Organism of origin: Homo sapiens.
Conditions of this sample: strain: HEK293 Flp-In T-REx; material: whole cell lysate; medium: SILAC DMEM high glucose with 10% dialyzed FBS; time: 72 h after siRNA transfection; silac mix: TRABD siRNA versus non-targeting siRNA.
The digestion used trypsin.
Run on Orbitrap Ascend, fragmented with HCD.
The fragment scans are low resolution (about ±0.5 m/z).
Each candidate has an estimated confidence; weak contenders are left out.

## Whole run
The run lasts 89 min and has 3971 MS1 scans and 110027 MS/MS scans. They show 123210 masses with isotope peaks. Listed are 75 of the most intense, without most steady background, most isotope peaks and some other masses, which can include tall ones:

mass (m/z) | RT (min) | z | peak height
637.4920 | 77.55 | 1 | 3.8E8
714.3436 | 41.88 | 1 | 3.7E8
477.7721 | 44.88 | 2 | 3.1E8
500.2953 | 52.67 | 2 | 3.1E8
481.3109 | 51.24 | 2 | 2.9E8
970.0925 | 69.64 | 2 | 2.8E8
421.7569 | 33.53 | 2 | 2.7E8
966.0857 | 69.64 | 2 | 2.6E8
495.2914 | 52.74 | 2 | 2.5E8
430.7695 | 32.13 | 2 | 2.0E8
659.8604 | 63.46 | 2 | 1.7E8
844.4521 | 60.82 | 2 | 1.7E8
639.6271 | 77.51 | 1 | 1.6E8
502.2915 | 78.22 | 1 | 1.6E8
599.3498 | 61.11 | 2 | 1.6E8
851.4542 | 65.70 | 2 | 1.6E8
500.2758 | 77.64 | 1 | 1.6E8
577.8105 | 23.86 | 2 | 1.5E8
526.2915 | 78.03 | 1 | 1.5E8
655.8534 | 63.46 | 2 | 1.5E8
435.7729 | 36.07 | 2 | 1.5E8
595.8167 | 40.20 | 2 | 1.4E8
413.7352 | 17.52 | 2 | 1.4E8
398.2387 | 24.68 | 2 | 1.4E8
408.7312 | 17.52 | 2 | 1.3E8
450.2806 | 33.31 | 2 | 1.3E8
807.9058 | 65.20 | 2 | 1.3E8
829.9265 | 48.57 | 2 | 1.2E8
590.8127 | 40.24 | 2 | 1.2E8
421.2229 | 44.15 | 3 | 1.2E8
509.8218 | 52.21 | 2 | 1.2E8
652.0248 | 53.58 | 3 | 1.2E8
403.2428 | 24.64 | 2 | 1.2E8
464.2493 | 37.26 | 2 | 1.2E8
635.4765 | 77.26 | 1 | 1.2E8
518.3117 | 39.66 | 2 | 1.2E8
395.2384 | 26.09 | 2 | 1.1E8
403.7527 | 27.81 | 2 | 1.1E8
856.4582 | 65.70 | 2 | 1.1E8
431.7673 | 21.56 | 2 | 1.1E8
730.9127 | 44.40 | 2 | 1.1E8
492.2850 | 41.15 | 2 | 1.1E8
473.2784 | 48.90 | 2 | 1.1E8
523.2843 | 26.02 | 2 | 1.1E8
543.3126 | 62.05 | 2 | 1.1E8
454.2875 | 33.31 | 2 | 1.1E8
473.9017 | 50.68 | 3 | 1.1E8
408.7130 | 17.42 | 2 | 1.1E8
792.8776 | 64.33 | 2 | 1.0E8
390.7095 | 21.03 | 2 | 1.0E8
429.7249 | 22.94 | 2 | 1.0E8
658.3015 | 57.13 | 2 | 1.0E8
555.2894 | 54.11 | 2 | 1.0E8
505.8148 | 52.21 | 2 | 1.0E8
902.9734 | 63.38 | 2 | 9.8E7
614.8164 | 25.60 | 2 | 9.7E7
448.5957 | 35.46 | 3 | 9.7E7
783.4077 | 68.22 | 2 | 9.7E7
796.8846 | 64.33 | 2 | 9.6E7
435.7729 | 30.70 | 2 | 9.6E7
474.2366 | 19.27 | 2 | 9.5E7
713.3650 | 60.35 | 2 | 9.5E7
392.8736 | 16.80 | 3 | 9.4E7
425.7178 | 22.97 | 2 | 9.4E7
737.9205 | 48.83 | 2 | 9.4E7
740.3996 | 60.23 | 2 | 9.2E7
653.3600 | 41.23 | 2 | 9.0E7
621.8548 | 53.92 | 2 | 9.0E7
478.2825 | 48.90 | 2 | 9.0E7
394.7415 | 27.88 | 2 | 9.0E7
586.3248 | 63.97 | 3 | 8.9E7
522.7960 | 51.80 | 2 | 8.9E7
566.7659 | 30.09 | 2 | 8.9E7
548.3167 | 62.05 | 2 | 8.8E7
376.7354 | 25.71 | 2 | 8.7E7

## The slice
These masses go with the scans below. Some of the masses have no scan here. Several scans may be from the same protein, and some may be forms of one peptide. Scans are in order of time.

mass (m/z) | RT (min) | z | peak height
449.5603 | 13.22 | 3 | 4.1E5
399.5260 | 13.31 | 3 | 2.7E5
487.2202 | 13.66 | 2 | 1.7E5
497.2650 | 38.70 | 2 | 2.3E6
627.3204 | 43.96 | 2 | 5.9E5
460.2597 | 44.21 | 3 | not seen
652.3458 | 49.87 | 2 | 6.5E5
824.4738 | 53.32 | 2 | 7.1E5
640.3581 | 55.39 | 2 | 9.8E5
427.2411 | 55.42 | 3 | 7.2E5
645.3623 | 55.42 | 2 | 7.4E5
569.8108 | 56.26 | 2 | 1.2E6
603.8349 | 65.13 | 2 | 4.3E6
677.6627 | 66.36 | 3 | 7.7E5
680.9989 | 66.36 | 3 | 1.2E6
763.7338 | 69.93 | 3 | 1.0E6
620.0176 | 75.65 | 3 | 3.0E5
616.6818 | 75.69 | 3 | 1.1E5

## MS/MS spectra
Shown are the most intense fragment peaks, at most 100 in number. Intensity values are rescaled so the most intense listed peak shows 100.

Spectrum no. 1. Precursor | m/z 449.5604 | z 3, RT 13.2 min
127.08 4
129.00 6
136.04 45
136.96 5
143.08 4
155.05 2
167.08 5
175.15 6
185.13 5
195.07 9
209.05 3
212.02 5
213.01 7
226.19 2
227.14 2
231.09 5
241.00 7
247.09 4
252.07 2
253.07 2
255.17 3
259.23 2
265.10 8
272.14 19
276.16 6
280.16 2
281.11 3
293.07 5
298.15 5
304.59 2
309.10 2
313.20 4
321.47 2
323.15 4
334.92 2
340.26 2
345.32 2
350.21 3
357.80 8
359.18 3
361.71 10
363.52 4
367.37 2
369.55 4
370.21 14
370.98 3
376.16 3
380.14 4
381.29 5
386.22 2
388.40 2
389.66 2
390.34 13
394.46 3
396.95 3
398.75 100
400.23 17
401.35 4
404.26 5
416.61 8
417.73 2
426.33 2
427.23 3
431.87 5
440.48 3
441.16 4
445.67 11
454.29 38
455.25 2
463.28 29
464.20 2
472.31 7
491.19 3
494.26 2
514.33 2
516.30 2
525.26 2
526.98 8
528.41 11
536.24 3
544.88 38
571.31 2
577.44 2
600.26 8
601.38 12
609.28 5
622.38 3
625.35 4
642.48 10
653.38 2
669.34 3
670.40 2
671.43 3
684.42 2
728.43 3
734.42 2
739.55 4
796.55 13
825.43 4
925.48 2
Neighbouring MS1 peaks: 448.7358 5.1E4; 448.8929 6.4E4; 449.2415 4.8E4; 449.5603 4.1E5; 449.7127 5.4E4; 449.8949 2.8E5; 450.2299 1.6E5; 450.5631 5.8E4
Peak labels: 398.75 y(7)++, 136.04 imm Y, 454.29 y(8)-H2O++, 544.88 y(9)++, 463.28 y(8)++, 272.14 y(2), 400.23 y(3), 370.21 y(6)++, 796.55 y(7), 528.41 y(4), 642.48 y(5), 175.15 y(1), 231.09 a(2), 739.55 y(6), 401.35 y(3) 13C, 925.48 y(8)
Peptide: EEYEGPNKKPR
Probability correct: 99%
Protein: Splicing factor, proline- and glutamine-rich (SFPQ, P23246)

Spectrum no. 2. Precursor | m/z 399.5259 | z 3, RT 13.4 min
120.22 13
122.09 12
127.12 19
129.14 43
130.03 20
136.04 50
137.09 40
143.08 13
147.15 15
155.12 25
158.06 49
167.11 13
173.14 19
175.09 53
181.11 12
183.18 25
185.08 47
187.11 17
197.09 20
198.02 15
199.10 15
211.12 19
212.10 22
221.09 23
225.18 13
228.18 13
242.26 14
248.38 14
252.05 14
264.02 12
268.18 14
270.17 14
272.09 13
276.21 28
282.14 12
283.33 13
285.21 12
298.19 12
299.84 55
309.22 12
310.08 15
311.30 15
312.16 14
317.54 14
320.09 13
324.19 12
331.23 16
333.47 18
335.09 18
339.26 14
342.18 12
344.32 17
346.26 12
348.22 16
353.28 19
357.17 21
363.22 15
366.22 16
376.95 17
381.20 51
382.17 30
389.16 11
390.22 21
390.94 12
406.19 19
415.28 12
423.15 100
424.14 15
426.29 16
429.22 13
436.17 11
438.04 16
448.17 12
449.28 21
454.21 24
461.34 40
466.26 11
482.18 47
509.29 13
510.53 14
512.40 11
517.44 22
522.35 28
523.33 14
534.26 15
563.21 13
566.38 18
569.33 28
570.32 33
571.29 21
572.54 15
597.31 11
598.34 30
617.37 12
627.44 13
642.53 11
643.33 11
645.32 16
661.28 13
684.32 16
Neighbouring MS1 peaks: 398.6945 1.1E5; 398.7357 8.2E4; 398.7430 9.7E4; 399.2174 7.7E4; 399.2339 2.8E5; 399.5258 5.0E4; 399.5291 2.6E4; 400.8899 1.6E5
Peak labels: 423.15 y(4), 136.04 imm Y, 482.18 b(4), 570.32 y(9)++, 155.12 y(1), 353.28 b(3), 366.22 y(3), 645.32 b(5), 424.14 y(4) 13C
Peptide: GR(+10)EEYEGPNK(+8)
Probability correct: 99%
Protein: Splicing factor, proline- and glutamine-rich (SFPQ, P23246)

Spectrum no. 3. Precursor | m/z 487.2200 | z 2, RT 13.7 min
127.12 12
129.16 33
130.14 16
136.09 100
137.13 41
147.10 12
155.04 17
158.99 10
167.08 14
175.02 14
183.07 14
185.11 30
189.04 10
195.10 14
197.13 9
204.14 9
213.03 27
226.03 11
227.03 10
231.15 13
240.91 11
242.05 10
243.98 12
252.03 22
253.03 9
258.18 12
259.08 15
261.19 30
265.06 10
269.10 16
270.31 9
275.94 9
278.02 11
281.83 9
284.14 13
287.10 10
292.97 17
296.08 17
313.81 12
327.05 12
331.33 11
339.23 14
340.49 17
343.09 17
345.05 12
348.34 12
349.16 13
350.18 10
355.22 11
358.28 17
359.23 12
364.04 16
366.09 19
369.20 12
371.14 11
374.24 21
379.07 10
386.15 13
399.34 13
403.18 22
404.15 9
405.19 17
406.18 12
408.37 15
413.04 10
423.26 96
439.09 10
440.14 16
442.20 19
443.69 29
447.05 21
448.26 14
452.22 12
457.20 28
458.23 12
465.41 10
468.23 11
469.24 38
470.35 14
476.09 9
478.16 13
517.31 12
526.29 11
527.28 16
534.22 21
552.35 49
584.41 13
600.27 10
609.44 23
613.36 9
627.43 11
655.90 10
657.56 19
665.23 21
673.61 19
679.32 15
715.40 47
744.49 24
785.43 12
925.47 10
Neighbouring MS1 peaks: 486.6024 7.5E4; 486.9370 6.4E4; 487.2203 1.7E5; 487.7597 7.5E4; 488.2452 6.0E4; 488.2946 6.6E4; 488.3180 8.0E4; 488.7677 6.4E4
Against scan 2, this peptide measures about 223.13 Da lighter. Shared peaks include that scan's y(1), y(3) and y(4). Moved by the same mass: that scan's b(4) to 259.08 (b(2) here).
Peak labels: 136.09 imm Y, 423.26 y(4), 552.35 y(5), 715.40 y(6), 366.09 y(3), 155.04 y(1), 269.10 y(2), 259.08 b(2), 478.16 precursor-H2O++, 231.15 a(2)
Peptide: EEYEGPNK(+8)
Probability correct: 99%
Protein: Splicing factor, proline- and glutamine-rich (SFPQ, P23246)

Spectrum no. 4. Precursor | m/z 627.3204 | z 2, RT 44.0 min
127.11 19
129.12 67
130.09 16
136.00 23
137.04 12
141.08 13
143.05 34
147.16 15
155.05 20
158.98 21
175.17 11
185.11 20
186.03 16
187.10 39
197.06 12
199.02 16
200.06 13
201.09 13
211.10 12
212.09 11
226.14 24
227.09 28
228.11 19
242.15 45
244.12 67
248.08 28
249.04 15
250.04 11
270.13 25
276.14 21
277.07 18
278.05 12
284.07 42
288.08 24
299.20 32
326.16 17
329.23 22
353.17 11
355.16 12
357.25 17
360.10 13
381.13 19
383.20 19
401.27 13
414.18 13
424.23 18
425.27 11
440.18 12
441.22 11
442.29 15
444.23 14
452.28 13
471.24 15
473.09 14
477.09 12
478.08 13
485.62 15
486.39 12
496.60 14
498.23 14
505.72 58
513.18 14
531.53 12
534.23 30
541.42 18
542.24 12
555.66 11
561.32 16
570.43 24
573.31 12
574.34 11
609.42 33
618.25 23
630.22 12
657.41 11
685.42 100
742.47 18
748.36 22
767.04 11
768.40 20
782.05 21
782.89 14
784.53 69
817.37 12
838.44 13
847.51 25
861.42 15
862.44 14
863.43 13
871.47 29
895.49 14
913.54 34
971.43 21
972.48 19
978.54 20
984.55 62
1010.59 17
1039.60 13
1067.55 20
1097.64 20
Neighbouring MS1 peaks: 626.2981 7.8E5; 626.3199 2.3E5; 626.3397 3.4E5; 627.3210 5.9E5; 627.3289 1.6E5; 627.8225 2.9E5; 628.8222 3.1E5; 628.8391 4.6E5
Peak labels: 685.42 y(6), 784.53 y(7), 244.12 b(3) or y(2), 129.12 y(1)-H2O, 505.72 y(9)++, 187.10 b(2), 913.54 y(8), 570.43 y(5), 226.14 b(3)-H2O or y(2)-H2O, 618.25 precursor-H2O++, 1067.55 y(10), 1010.59 y(9), 357.25 y(3), 471.24 y(4), 147.16 y(1), 895.49 y(8)-H2O, 452.28 b(5)-H2O
Peptide: GEGPEVDVNLPK
Probability correct: 99%
Protein: Neuroblast differentiation-associated protein AHNAK (AHNAK, Q09666)

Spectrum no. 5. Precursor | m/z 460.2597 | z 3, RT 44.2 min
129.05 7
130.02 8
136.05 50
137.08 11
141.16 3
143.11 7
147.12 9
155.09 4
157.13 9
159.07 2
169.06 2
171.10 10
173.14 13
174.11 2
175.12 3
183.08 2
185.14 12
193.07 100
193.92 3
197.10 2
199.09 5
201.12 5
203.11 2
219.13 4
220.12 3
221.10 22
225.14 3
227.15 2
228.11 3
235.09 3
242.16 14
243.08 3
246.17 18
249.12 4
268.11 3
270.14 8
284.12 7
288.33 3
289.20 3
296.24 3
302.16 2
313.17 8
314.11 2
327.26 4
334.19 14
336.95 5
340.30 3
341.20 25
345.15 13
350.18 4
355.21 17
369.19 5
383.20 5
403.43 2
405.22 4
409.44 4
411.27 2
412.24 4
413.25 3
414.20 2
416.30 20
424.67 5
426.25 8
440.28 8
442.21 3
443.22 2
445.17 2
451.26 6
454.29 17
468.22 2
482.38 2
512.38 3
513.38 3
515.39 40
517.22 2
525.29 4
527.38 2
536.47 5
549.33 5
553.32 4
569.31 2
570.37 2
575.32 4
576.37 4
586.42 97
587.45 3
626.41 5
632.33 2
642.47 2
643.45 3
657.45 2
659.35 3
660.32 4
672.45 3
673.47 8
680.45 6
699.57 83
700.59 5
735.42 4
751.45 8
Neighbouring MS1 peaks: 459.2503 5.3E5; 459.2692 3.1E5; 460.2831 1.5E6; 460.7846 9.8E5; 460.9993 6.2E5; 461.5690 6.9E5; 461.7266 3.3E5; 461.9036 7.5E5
Peak labels: 136.05 b(2)++, 341.20 y(3), 454.29 precursor-H2O+++, 242.16 a(2), 185.14 b(3)++, 171.10 y(3)++, 147.12 y(1), 440.28 y(4), 270.14 b(2), 284.12 y(2), 626.41 y(6)
Peptide: LRVSAPEVSVGHK
Probability correct: 85%
Protein: Neuroblast differentiation-associated protein AHNAK (AHNAK, Q09666)

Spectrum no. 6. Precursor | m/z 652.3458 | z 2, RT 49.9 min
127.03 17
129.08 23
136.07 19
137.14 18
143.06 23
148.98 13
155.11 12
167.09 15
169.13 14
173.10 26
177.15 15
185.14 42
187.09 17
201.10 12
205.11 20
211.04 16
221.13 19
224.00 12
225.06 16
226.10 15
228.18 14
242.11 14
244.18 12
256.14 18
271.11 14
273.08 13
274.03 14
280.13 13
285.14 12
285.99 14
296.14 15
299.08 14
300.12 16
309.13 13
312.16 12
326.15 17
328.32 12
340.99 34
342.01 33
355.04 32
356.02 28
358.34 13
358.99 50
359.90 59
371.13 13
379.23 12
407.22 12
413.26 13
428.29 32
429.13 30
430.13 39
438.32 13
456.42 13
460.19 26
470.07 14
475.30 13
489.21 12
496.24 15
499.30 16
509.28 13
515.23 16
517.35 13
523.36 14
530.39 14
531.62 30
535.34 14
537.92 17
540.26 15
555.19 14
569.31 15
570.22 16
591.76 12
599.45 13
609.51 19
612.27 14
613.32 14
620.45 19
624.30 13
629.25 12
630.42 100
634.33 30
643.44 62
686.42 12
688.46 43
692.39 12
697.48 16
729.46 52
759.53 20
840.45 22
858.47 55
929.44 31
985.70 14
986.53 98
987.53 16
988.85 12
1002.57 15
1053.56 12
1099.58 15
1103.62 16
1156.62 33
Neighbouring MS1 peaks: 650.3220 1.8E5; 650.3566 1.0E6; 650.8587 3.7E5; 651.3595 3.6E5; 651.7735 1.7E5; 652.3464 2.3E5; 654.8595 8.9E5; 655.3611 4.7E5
Peak labels: 630.42 y(6), 986.53 y(10), 643.44 precursor-H2O++, 858.47 y(8), 729.46 y(7), 185.14 y(1), 430.13 y(8)++, 1156.62 y(12), 428.29 b(5)-H2O, 929.44 y(9), 460.19 y(4), 840.45 y(8)-H2O, 205.11 b(2), 187.09 b(2)-H2O, 300.12 b(3)-H2O, 987.53 y(10) 13C, 167.09 y(1)-H2O, 177.15 a(2), 1099.58 y(11), 613.32 y(6)-NH3
Peptide: FGLGAEVGISTSR(+10)
Probability correct: 99%
Protein: Delta-1-pyrroline-5-carboxylate synthase (ALDH18A1, P54886)

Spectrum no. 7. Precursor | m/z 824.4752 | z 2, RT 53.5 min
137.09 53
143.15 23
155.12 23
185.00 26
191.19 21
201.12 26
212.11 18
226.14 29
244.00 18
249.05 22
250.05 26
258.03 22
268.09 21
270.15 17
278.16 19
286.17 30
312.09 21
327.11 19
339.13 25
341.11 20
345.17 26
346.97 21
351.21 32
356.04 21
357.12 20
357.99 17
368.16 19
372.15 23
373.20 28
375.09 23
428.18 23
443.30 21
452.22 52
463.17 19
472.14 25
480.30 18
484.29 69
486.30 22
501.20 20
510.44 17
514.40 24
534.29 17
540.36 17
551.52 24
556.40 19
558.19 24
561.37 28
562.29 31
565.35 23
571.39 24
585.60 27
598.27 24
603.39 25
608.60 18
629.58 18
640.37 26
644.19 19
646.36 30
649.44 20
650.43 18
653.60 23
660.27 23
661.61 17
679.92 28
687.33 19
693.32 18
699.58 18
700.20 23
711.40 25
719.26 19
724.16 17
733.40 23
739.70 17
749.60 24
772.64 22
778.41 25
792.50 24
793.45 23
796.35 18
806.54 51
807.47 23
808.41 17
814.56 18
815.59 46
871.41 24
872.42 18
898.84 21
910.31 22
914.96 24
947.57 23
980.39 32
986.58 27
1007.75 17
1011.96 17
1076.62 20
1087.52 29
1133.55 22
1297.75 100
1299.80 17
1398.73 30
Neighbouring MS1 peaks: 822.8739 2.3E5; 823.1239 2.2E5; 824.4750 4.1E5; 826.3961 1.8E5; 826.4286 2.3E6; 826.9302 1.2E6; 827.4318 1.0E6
Peak labels: 1297.75 y(12), 137.09 y(1)-H2O, 815.59 precursor-H2O++, 351.21 b(3), 1398.73 y(13), 1087.52 y(10), 226.14 y(2), 561.37 b(5), 986.58 y(9), 250.05 b(2), 339.13 y(3)-H2O, 598.27 y(6), 155.12 y(1), 428.18 y(4), 649.44 y(12)++
Peptide: K(+8)LTPITYPQGLAMAK(+8)
Probability correct: 99%
Protein: Ras-related C3 botulinum toxin substrate 1 (RAC1, P63000)

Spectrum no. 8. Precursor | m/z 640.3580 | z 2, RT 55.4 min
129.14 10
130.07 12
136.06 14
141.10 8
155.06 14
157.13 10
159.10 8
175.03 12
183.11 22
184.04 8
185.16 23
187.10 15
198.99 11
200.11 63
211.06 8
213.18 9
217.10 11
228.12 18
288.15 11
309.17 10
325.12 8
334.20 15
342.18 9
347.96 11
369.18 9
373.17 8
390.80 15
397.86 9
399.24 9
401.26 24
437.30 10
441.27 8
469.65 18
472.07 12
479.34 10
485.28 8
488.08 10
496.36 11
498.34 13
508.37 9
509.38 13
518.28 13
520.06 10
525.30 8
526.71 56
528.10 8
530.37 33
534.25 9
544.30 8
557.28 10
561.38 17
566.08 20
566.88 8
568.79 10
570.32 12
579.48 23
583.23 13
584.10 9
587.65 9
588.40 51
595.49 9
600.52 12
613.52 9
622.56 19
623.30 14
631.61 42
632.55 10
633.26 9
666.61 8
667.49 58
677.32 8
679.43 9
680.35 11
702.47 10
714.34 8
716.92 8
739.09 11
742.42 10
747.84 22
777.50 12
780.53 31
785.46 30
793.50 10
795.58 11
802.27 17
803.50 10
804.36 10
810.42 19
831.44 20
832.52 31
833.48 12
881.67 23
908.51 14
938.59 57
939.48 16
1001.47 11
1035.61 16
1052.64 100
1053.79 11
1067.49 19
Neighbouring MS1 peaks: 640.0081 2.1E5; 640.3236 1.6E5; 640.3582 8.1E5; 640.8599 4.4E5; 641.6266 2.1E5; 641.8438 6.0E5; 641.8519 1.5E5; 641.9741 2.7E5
Peak labels: 1052.64 y(9), 200.11 a(2), 667.49 y(5), 938.59 y(8), 526.71 y(9)++, 631.61 precursor-H2O++, 530.37 y(4), 780.53 y(6), 401.26 y(3), 881.67 y(7), 228.12 b(2), 1035.61 y(9)-NH3, 939.48 y(8) 13C, 390.80 y(6)++, 175.03 y(1), 1053.79 y(9) 13C, 288.15 y(2), 157.13 y(1)-H2O, 399.24 b(4), 342.18 b(3), 211.06 b(2)-NH3, 325.12 b(3)-NH3, 544.30 b(10)-H2O++
Peptide: NLNGTLHELLR
Probability correct: 99%
Protein: Delta-1-pyrroline-5-carboxylate synthase (ALDH18A1, P54886)

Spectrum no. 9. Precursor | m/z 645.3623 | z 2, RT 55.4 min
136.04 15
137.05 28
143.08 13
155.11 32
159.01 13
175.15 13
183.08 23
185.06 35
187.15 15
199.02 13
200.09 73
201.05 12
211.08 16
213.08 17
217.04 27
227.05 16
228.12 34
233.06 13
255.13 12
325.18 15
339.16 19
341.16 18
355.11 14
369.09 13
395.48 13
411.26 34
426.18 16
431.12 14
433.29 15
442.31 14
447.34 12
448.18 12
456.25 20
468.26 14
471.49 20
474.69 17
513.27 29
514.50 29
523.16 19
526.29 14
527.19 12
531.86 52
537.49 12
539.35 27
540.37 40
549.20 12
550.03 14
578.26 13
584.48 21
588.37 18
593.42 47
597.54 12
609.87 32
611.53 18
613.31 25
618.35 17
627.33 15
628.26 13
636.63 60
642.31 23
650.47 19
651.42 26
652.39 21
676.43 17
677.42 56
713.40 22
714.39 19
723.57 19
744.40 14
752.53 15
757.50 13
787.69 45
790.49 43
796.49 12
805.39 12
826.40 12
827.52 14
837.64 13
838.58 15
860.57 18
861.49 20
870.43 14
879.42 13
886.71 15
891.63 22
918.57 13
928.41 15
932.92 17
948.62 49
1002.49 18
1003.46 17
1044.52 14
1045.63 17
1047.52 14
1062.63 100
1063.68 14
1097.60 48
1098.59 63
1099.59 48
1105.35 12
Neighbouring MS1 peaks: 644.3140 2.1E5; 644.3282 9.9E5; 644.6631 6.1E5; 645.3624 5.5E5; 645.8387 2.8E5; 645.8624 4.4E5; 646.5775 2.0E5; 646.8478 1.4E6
Compared with scan 8, the neutral mass is about 10.01 Da heavier. The peaks in common include that scan's b(2). Shifted by that mass: scan 8's y(1) to 185.06, y(3) to 411.26, y(4) to 540.37, y(5) to 677.42, y(6) to 790.49.
Peak labels: 1062.63 y(9), 200.09 a(2), 636.63 precursor-H2O++, 677.42 y(5), 531.86 y(9)++, 948.62 y(8), 790.49 y(6), 540.37 y(4), 185.06 y(1), 411.26 y(3), 228.12 b(2), 613.31 b(6), 891.63 y(7), 339.16 y(5)++, 588.37 y(10)++, 211.08 b(2)-NH3, 325.18 b(3)-NH3, 1063.68 y(9) 13C, 879.42 b(8)
Peptide: NLNGTLHELLR(+10)
Probability correct: 99%
Protein: Delta-1-pyrroline-5-carboxylate synthase (ALDH18A1, P54886)

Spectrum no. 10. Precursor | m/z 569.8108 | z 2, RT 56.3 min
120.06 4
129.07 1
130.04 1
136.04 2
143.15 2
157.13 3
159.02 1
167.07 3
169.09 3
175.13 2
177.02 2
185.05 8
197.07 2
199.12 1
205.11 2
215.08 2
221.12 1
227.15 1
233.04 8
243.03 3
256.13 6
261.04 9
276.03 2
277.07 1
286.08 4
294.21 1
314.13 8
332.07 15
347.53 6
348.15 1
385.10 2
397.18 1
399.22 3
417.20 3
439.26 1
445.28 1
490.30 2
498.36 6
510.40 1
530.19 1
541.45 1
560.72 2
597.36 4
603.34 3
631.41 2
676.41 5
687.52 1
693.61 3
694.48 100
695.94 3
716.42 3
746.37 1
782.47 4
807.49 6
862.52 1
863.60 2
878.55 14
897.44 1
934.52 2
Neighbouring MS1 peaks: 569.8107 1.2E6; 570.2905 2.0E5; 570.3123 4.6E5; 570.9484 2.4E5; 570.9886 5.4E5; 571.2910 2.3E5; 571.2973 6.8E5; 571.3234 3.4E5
Peak labels: 694.48 y(6), 332.07 b(3), 878.55 y(8), 261.04 b(2), 314.13 b(3)-H2O, 185.05 y(1), 233.04 a(2), 498.36 y(4), 256.13 y(2), 807.49 y(7), 676.41 y(6)-H2O, 597.36 y(5), 167.07 y(1)-H2O, 243.03 b(2)-H2O, 417.20 a(4), 385.10 y(3)
Peptide: EMAIPVLEAR(+10)
Probability correct: 99%
Protein: Delta-1-pyrroline-5-carboxylate synthase (ALDH18A1, P54886)

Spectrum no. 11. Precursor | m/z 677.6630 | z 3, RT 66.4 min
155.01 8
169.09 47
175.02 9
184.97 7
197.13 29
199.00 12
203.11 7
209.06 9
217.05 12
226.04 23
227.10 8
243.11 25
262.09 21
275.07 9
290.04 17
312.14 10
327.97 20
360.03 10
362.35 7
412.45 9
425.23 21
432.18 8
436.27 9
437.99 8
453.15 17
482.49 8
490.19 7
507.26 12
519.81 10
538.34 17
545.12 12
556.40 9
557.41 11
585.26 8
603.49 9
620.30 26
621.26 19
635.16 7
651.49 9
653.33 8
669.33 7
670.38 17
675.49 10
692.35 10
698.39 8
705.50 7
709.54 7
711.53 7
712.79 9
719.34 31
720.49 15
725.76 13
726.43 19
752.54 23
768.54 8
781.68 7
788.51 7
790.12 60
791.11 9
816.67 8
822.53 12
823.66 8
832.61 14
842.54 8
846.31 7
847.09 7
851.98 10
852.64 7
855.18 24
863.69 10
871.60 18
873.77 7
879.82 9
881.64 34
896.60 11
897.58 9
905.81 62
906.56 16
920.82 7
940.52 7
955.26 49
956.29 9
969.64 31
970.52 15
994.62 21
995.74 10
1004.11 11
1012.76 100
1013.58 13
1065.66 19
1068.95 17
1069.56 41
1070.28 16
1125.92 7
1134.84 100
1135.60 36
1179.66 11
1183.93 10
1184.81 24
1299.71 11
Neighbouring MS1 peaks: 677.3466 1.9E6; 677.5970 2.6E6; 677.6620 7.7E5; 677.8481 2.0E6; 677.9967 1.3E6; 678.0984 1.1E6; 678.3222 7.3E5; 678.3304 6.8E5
Peak labels: 790.12 y(14)++, 881.64 y(7), 752.54 y(6), 425.23 y(3) or a(3), 262.09 a(2), 994.62 y(8), 1065.66 y(9), 871.60 y(15)++, 538.34 y(4), 453.15 b(3), 290.04 b(2), 670.38 y(11)++, 1179.66 y(10), 692.35 b(6), 995.74 y(8) 13C, 312.14 y(2), 175.02 y(1), 651.49 y(5)
Peptide: C(cam)EYPAAC(cam)NALETLLIHR
Probability correct: 99%
Protein: Delta-1-pyrroline-5-carboxylate synthase (ALDH18A1, P54886)

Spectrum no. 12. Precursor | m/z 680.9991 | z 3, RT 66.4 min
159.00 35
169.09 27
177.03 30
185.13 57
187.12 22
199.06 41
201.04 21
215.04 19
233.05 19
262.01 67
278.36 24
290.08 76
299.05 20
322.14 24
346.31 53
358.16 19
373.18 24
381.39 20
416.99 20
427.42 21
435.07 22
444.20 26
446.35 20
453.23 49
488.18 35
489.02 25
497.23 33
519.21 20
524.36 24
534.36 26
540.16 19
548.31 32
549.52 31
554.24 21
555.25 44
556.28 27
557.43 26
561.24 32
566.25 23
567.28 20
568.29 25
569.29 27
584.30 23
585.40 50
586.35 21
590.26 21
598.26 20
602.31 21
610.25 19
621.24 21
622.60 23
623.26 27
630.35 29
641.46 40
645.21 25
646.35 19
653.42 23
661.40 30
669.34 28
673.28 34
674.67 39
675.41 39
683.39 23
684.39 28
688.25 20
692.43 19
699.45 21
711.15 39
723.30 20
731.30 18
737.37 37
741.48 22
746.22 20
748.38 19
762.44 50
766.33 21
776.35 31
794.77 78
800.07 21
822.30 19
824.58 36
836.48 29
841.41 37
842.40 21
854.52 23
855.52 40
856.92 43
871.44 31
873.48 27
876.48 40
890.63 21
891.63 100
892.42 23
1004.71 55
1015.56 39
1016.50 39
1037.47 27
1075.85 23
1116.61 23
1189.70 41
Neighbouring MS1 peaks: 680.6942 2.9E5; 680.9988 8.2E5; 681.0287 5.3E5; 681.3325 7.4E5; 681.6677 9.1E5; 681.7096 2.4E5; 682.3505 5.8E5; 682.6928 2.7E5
Against scan 11, the neutral mass is about 10.01 Da heavier. Shared peaks include that scan's b(2) and b(3). Shifted by that mass: scan 11's y(1) to 185.13, y(2) to 322.14, y(4) to 548.31, y(5) to 661.40, y(6) to 762.44.
Peak labels: 891.63 y(7), 794.77 y(14)++ or b(14)-H2O++, 290.08 b(2), 262.01 a(2), 185.13 y(1), 1004.71 y(8), 762.44 y(6), 453.23 b(3), 1189.70 y(10), 876.48 y(15)++, 711.15 y(12)++, 548.31 y(4), 661.40 y(5), 873.48 y(7)-H2O, 1037.47 b(9), 322.14 y(2), 621.24 b(5), 446.35 y(7)++, 519.21 b(9)++
Peptide: C(cam)EYPAAC(cam)NALETLLIHR(+10)
Probability correct: 99%
Protein: Delta-1-pyrroline-5-carboxylate synthase (ALDH18A1, P54886)

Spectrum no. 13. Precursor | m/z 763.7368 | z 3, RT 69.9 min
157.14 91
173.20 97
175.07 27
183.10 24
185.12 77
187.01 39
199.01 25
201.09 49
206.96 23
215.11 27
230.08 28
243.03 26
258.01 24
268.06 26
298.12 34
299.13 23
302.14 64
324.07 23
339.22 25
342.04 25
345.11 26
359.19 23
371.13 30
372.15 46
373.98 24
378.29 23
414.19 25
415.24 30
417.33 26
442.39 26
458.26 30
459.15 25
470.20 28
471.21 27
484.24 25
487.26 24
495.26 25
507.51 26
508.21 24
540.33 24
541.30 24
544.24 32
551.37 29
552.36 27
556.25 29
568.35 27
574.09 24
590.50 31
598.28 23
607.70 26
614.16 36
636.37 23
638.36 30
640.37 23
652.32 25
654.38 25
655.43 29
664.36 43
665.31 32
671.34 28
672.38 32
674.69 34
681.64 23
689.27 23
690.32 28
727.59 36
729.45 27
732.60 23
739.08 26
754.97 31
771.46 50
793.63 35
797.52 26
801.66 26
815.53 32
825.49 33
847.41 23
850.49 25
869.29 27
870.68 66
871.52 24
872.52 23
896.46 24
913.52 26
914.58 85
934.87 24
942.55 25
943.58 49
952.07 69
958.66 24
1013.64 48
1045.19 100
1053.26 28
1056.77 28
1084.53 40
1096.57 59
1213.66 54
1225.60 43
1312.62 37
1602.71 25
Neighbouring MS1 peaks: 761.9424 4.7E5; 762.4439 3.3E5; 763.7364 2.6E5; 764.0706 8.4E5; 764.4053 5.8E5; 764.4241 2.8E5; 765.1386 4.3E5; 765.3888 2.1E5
Peak labels: 157.14 a(2), 914.58 y(7), 185.12 b(2), 952.07 y(16)++, 1213.66 y(10), 1013.64 y(8), 1084.53 y(9), 1312.62 y(11), 415.24 y(3), 1053.26 y(18)++, 869.29 b(16)++, 507.51 y(8)++, 268.06 y(2) or b(3)-H2O, 607.70 y(10)++, 414.19 y(6)++, 896.46 y(7)-H2O, 359.19 a(4)
Peptide: AITTGLQEYVEAVSFQHFIK(+8)
Probability correct: 99%
Protein: Translin-associated protein X (TSNAX, Q99598)

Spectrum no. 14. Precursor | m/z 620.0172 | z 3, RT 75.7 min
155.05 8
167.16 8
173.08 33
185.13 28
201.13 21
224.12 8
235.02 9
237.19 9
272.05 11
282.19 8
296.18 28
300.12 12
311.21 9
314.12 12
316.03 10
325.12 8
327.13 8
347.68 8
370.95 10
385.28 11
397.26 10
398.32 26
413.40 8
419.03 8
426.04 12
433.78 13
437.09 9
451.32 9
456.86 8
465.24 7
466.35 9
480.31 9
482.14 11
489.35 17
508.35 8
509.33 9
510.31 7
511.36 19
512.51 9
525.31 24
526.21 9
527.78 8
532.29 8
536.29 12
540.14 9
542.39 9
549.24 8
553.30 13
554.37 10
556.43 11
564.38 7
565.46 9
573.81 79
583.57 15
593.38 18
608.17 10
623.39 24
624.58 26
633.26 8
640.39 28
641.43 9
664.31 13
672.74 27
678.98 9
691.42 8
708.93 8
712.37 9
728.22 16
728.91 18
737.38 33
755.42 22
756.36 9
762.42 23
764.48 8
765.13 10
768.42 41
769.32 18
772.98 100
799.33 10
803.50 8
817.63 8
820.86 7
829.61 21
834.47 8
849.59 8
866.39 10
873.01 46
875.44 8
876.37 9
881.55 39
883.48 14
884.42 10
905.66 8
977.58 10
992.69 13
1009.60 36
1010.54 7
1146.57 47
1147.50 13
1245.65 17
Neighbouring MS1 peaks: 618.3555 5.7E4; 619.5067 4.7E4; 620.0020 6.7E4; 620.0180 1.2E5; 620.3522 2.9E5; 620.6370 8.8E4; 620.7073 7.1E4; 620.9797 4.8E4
Peak labels: 772.98 y(14)++, 573.81 y(10)++, 1146.57 y(10), 873.01 y(16)++, 768.42 y(7), 881.55 y(8), 1009.60 y(9), 737.38 y(13)++, 173.08 a(2), 640.39 y(6), 296.18 b(3)-H2O, 185.13 y(1), 398.32 y(4), 623.39 y(11)++ or y(6)-NH3, 829.61 y(15)++, 201.13 b(2), 511.36 y(5), 769.32 y(7) 13C, 489.35 b(9)++, 1245.65 y(11), 1147.50 y(10) 13C, 385.28 b(4), 977.58 b(9), 641.43 y(6) 13C, 712.37 b(7), 480.31 b(9)-H2O++, 849.59 b(8), 327.13 y(3), 167.16 y(1)-H2O, 1010.54 y(9) 13C
Peptide: LSIAEVVHQLQEIAAAR(+10)
Probability correct: 99%
Protein: Cyclin-G-associated kinase (GAK, O14976)

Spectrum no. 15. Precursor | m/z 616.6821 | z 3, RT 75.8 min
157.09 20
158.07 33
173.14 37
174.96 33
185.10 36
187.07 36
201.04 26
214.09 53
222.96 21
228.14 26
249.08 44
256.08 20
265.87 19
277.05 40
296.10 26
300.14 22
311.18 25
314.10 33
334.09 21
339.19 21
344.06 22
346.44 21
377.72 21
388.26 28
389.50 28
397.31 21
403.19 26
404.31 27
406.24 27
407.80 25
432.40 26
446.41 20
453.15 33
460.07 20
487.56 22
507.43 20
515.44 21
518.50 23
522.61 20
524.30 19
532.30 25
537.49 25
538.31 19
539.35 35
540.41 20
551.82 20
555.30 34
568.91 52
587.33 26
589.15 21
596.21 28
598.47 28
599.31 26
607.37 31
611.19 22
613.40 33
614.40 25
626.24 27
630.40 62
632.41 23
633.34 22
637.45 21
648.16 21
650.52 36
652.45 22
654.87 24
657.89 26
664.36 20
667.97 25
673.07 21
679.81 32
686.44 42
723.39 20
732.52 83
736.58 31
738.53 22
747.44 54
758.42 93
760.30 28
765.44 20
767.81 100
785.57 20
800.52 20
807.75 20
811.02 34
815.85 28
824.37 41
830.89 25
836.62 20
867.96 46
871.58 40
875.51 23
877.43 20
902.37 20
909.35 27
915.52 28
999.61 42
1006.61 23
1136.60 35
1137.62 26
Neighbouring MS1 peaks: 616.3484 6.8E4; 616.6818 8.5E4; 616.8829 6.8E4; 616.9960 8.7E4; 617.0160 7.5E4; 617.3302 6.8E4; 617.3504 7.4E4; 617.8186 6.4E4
Compared with scan 14, this peptide measures about 10.01 Da lighter. Shifted by that mass: that scan's y(4) to 388.26, y(6) to 630.40, y(7) to 758.42, y(8) to 871.58, y(9) to 999.61.
Peak labels: 767.81 y(14)++, 758.42 y(7), 732.52 y(13)++, 630.40 y(6), 568.91 y(10)++, 867.96 y(16)++, 999.61 y(9), 824.37 y(15)++, 871.58 y(8), 173.14 a(2), 1136.60 y(10), 314.10 b(3), 613.40 b(6), 388.26 y(4), 1137.62 y(10) 13C, 228.14 y(2)-H2O, 667.97 y(12)++
Peptide: LSIAEVVHQLQEIAAAR
Probability correct: 99%
Protein: Cyclin-G-associated kinase (GAK, O14976)

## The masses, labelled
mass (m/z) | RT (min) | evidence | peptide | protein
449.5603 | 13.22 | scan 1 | EEYEGPNKKPR | SFPQ
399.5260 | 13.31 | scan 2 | GR(+10)EEYEGPNK(+8) | SFPQ
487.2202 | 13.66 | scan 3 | EEYEGPNK(+8) | SFPQ
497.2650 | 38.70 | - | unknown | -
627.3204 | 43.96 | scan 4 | GEGPEVDVNLPK | AHNAK
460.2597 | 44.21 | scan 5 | LRVSAPEVSVGHK | AHNAK
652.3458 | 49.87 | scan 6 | FGLGAEVGISTSR(+10) | ALDH18A1
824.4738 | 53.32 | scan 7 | K(+8)LTPITYPQGLAMAK(+8) | RAC1
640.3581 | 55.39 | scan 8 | NLNGTLHELLR | ALDH18A1
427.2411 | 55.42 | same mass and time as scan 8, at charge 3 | NLNGTLHELLR | ALDH18A1
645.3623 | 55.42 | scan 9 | NLNGTLHELLR(+10) | ALDH18A1
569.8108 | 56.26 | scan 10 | EMAIPVLEAR(+10) | ALDH18A1
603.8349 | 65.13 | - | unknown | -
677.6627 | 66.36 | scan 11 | C(cam)EYPAAC(cam)NALETLLIHR | ALDH18A1
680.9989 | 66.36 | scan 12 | C(cam)EYPAAC(cam)NALETLLIHR(+10) | ALDH18A1
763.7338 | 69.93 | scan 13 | AITTGLQEYVEAVSFQHFIK(+8) | TSNAX
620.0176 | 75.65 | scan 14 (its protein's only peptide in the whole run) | LSIAEVVHQLQEIAAAR(+10) | GAK (rests on one peptide)
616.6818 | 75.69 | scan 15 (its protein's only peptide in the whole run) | LSIAEVVHQLQEIAAAR | GAK (rests on one peptide)

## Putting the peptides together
- Scans 1, 2 and 3: 3 peptides of Splicing factor, proline- and glutamine-rich (SFPQ, P23246). These scans cover residues 694-706 of its 707 residues.
- Scans 4 and 5: 2 peptides of Neuroblast differentiation-associated protein AHNAK (AHNAK, Q09666). These scans cover residues 329-341 and 1141-1152 of its 5890 residues.
- Scans 6, 8, 9, 10, 11 and 12: 4 peptides of Delta-1-pyrroline-5-carboxylate synthase (ALDH18A1, P54886). These scans cover residues 150-159, 202-212, 606-622 and 733-745 of its 795 residues.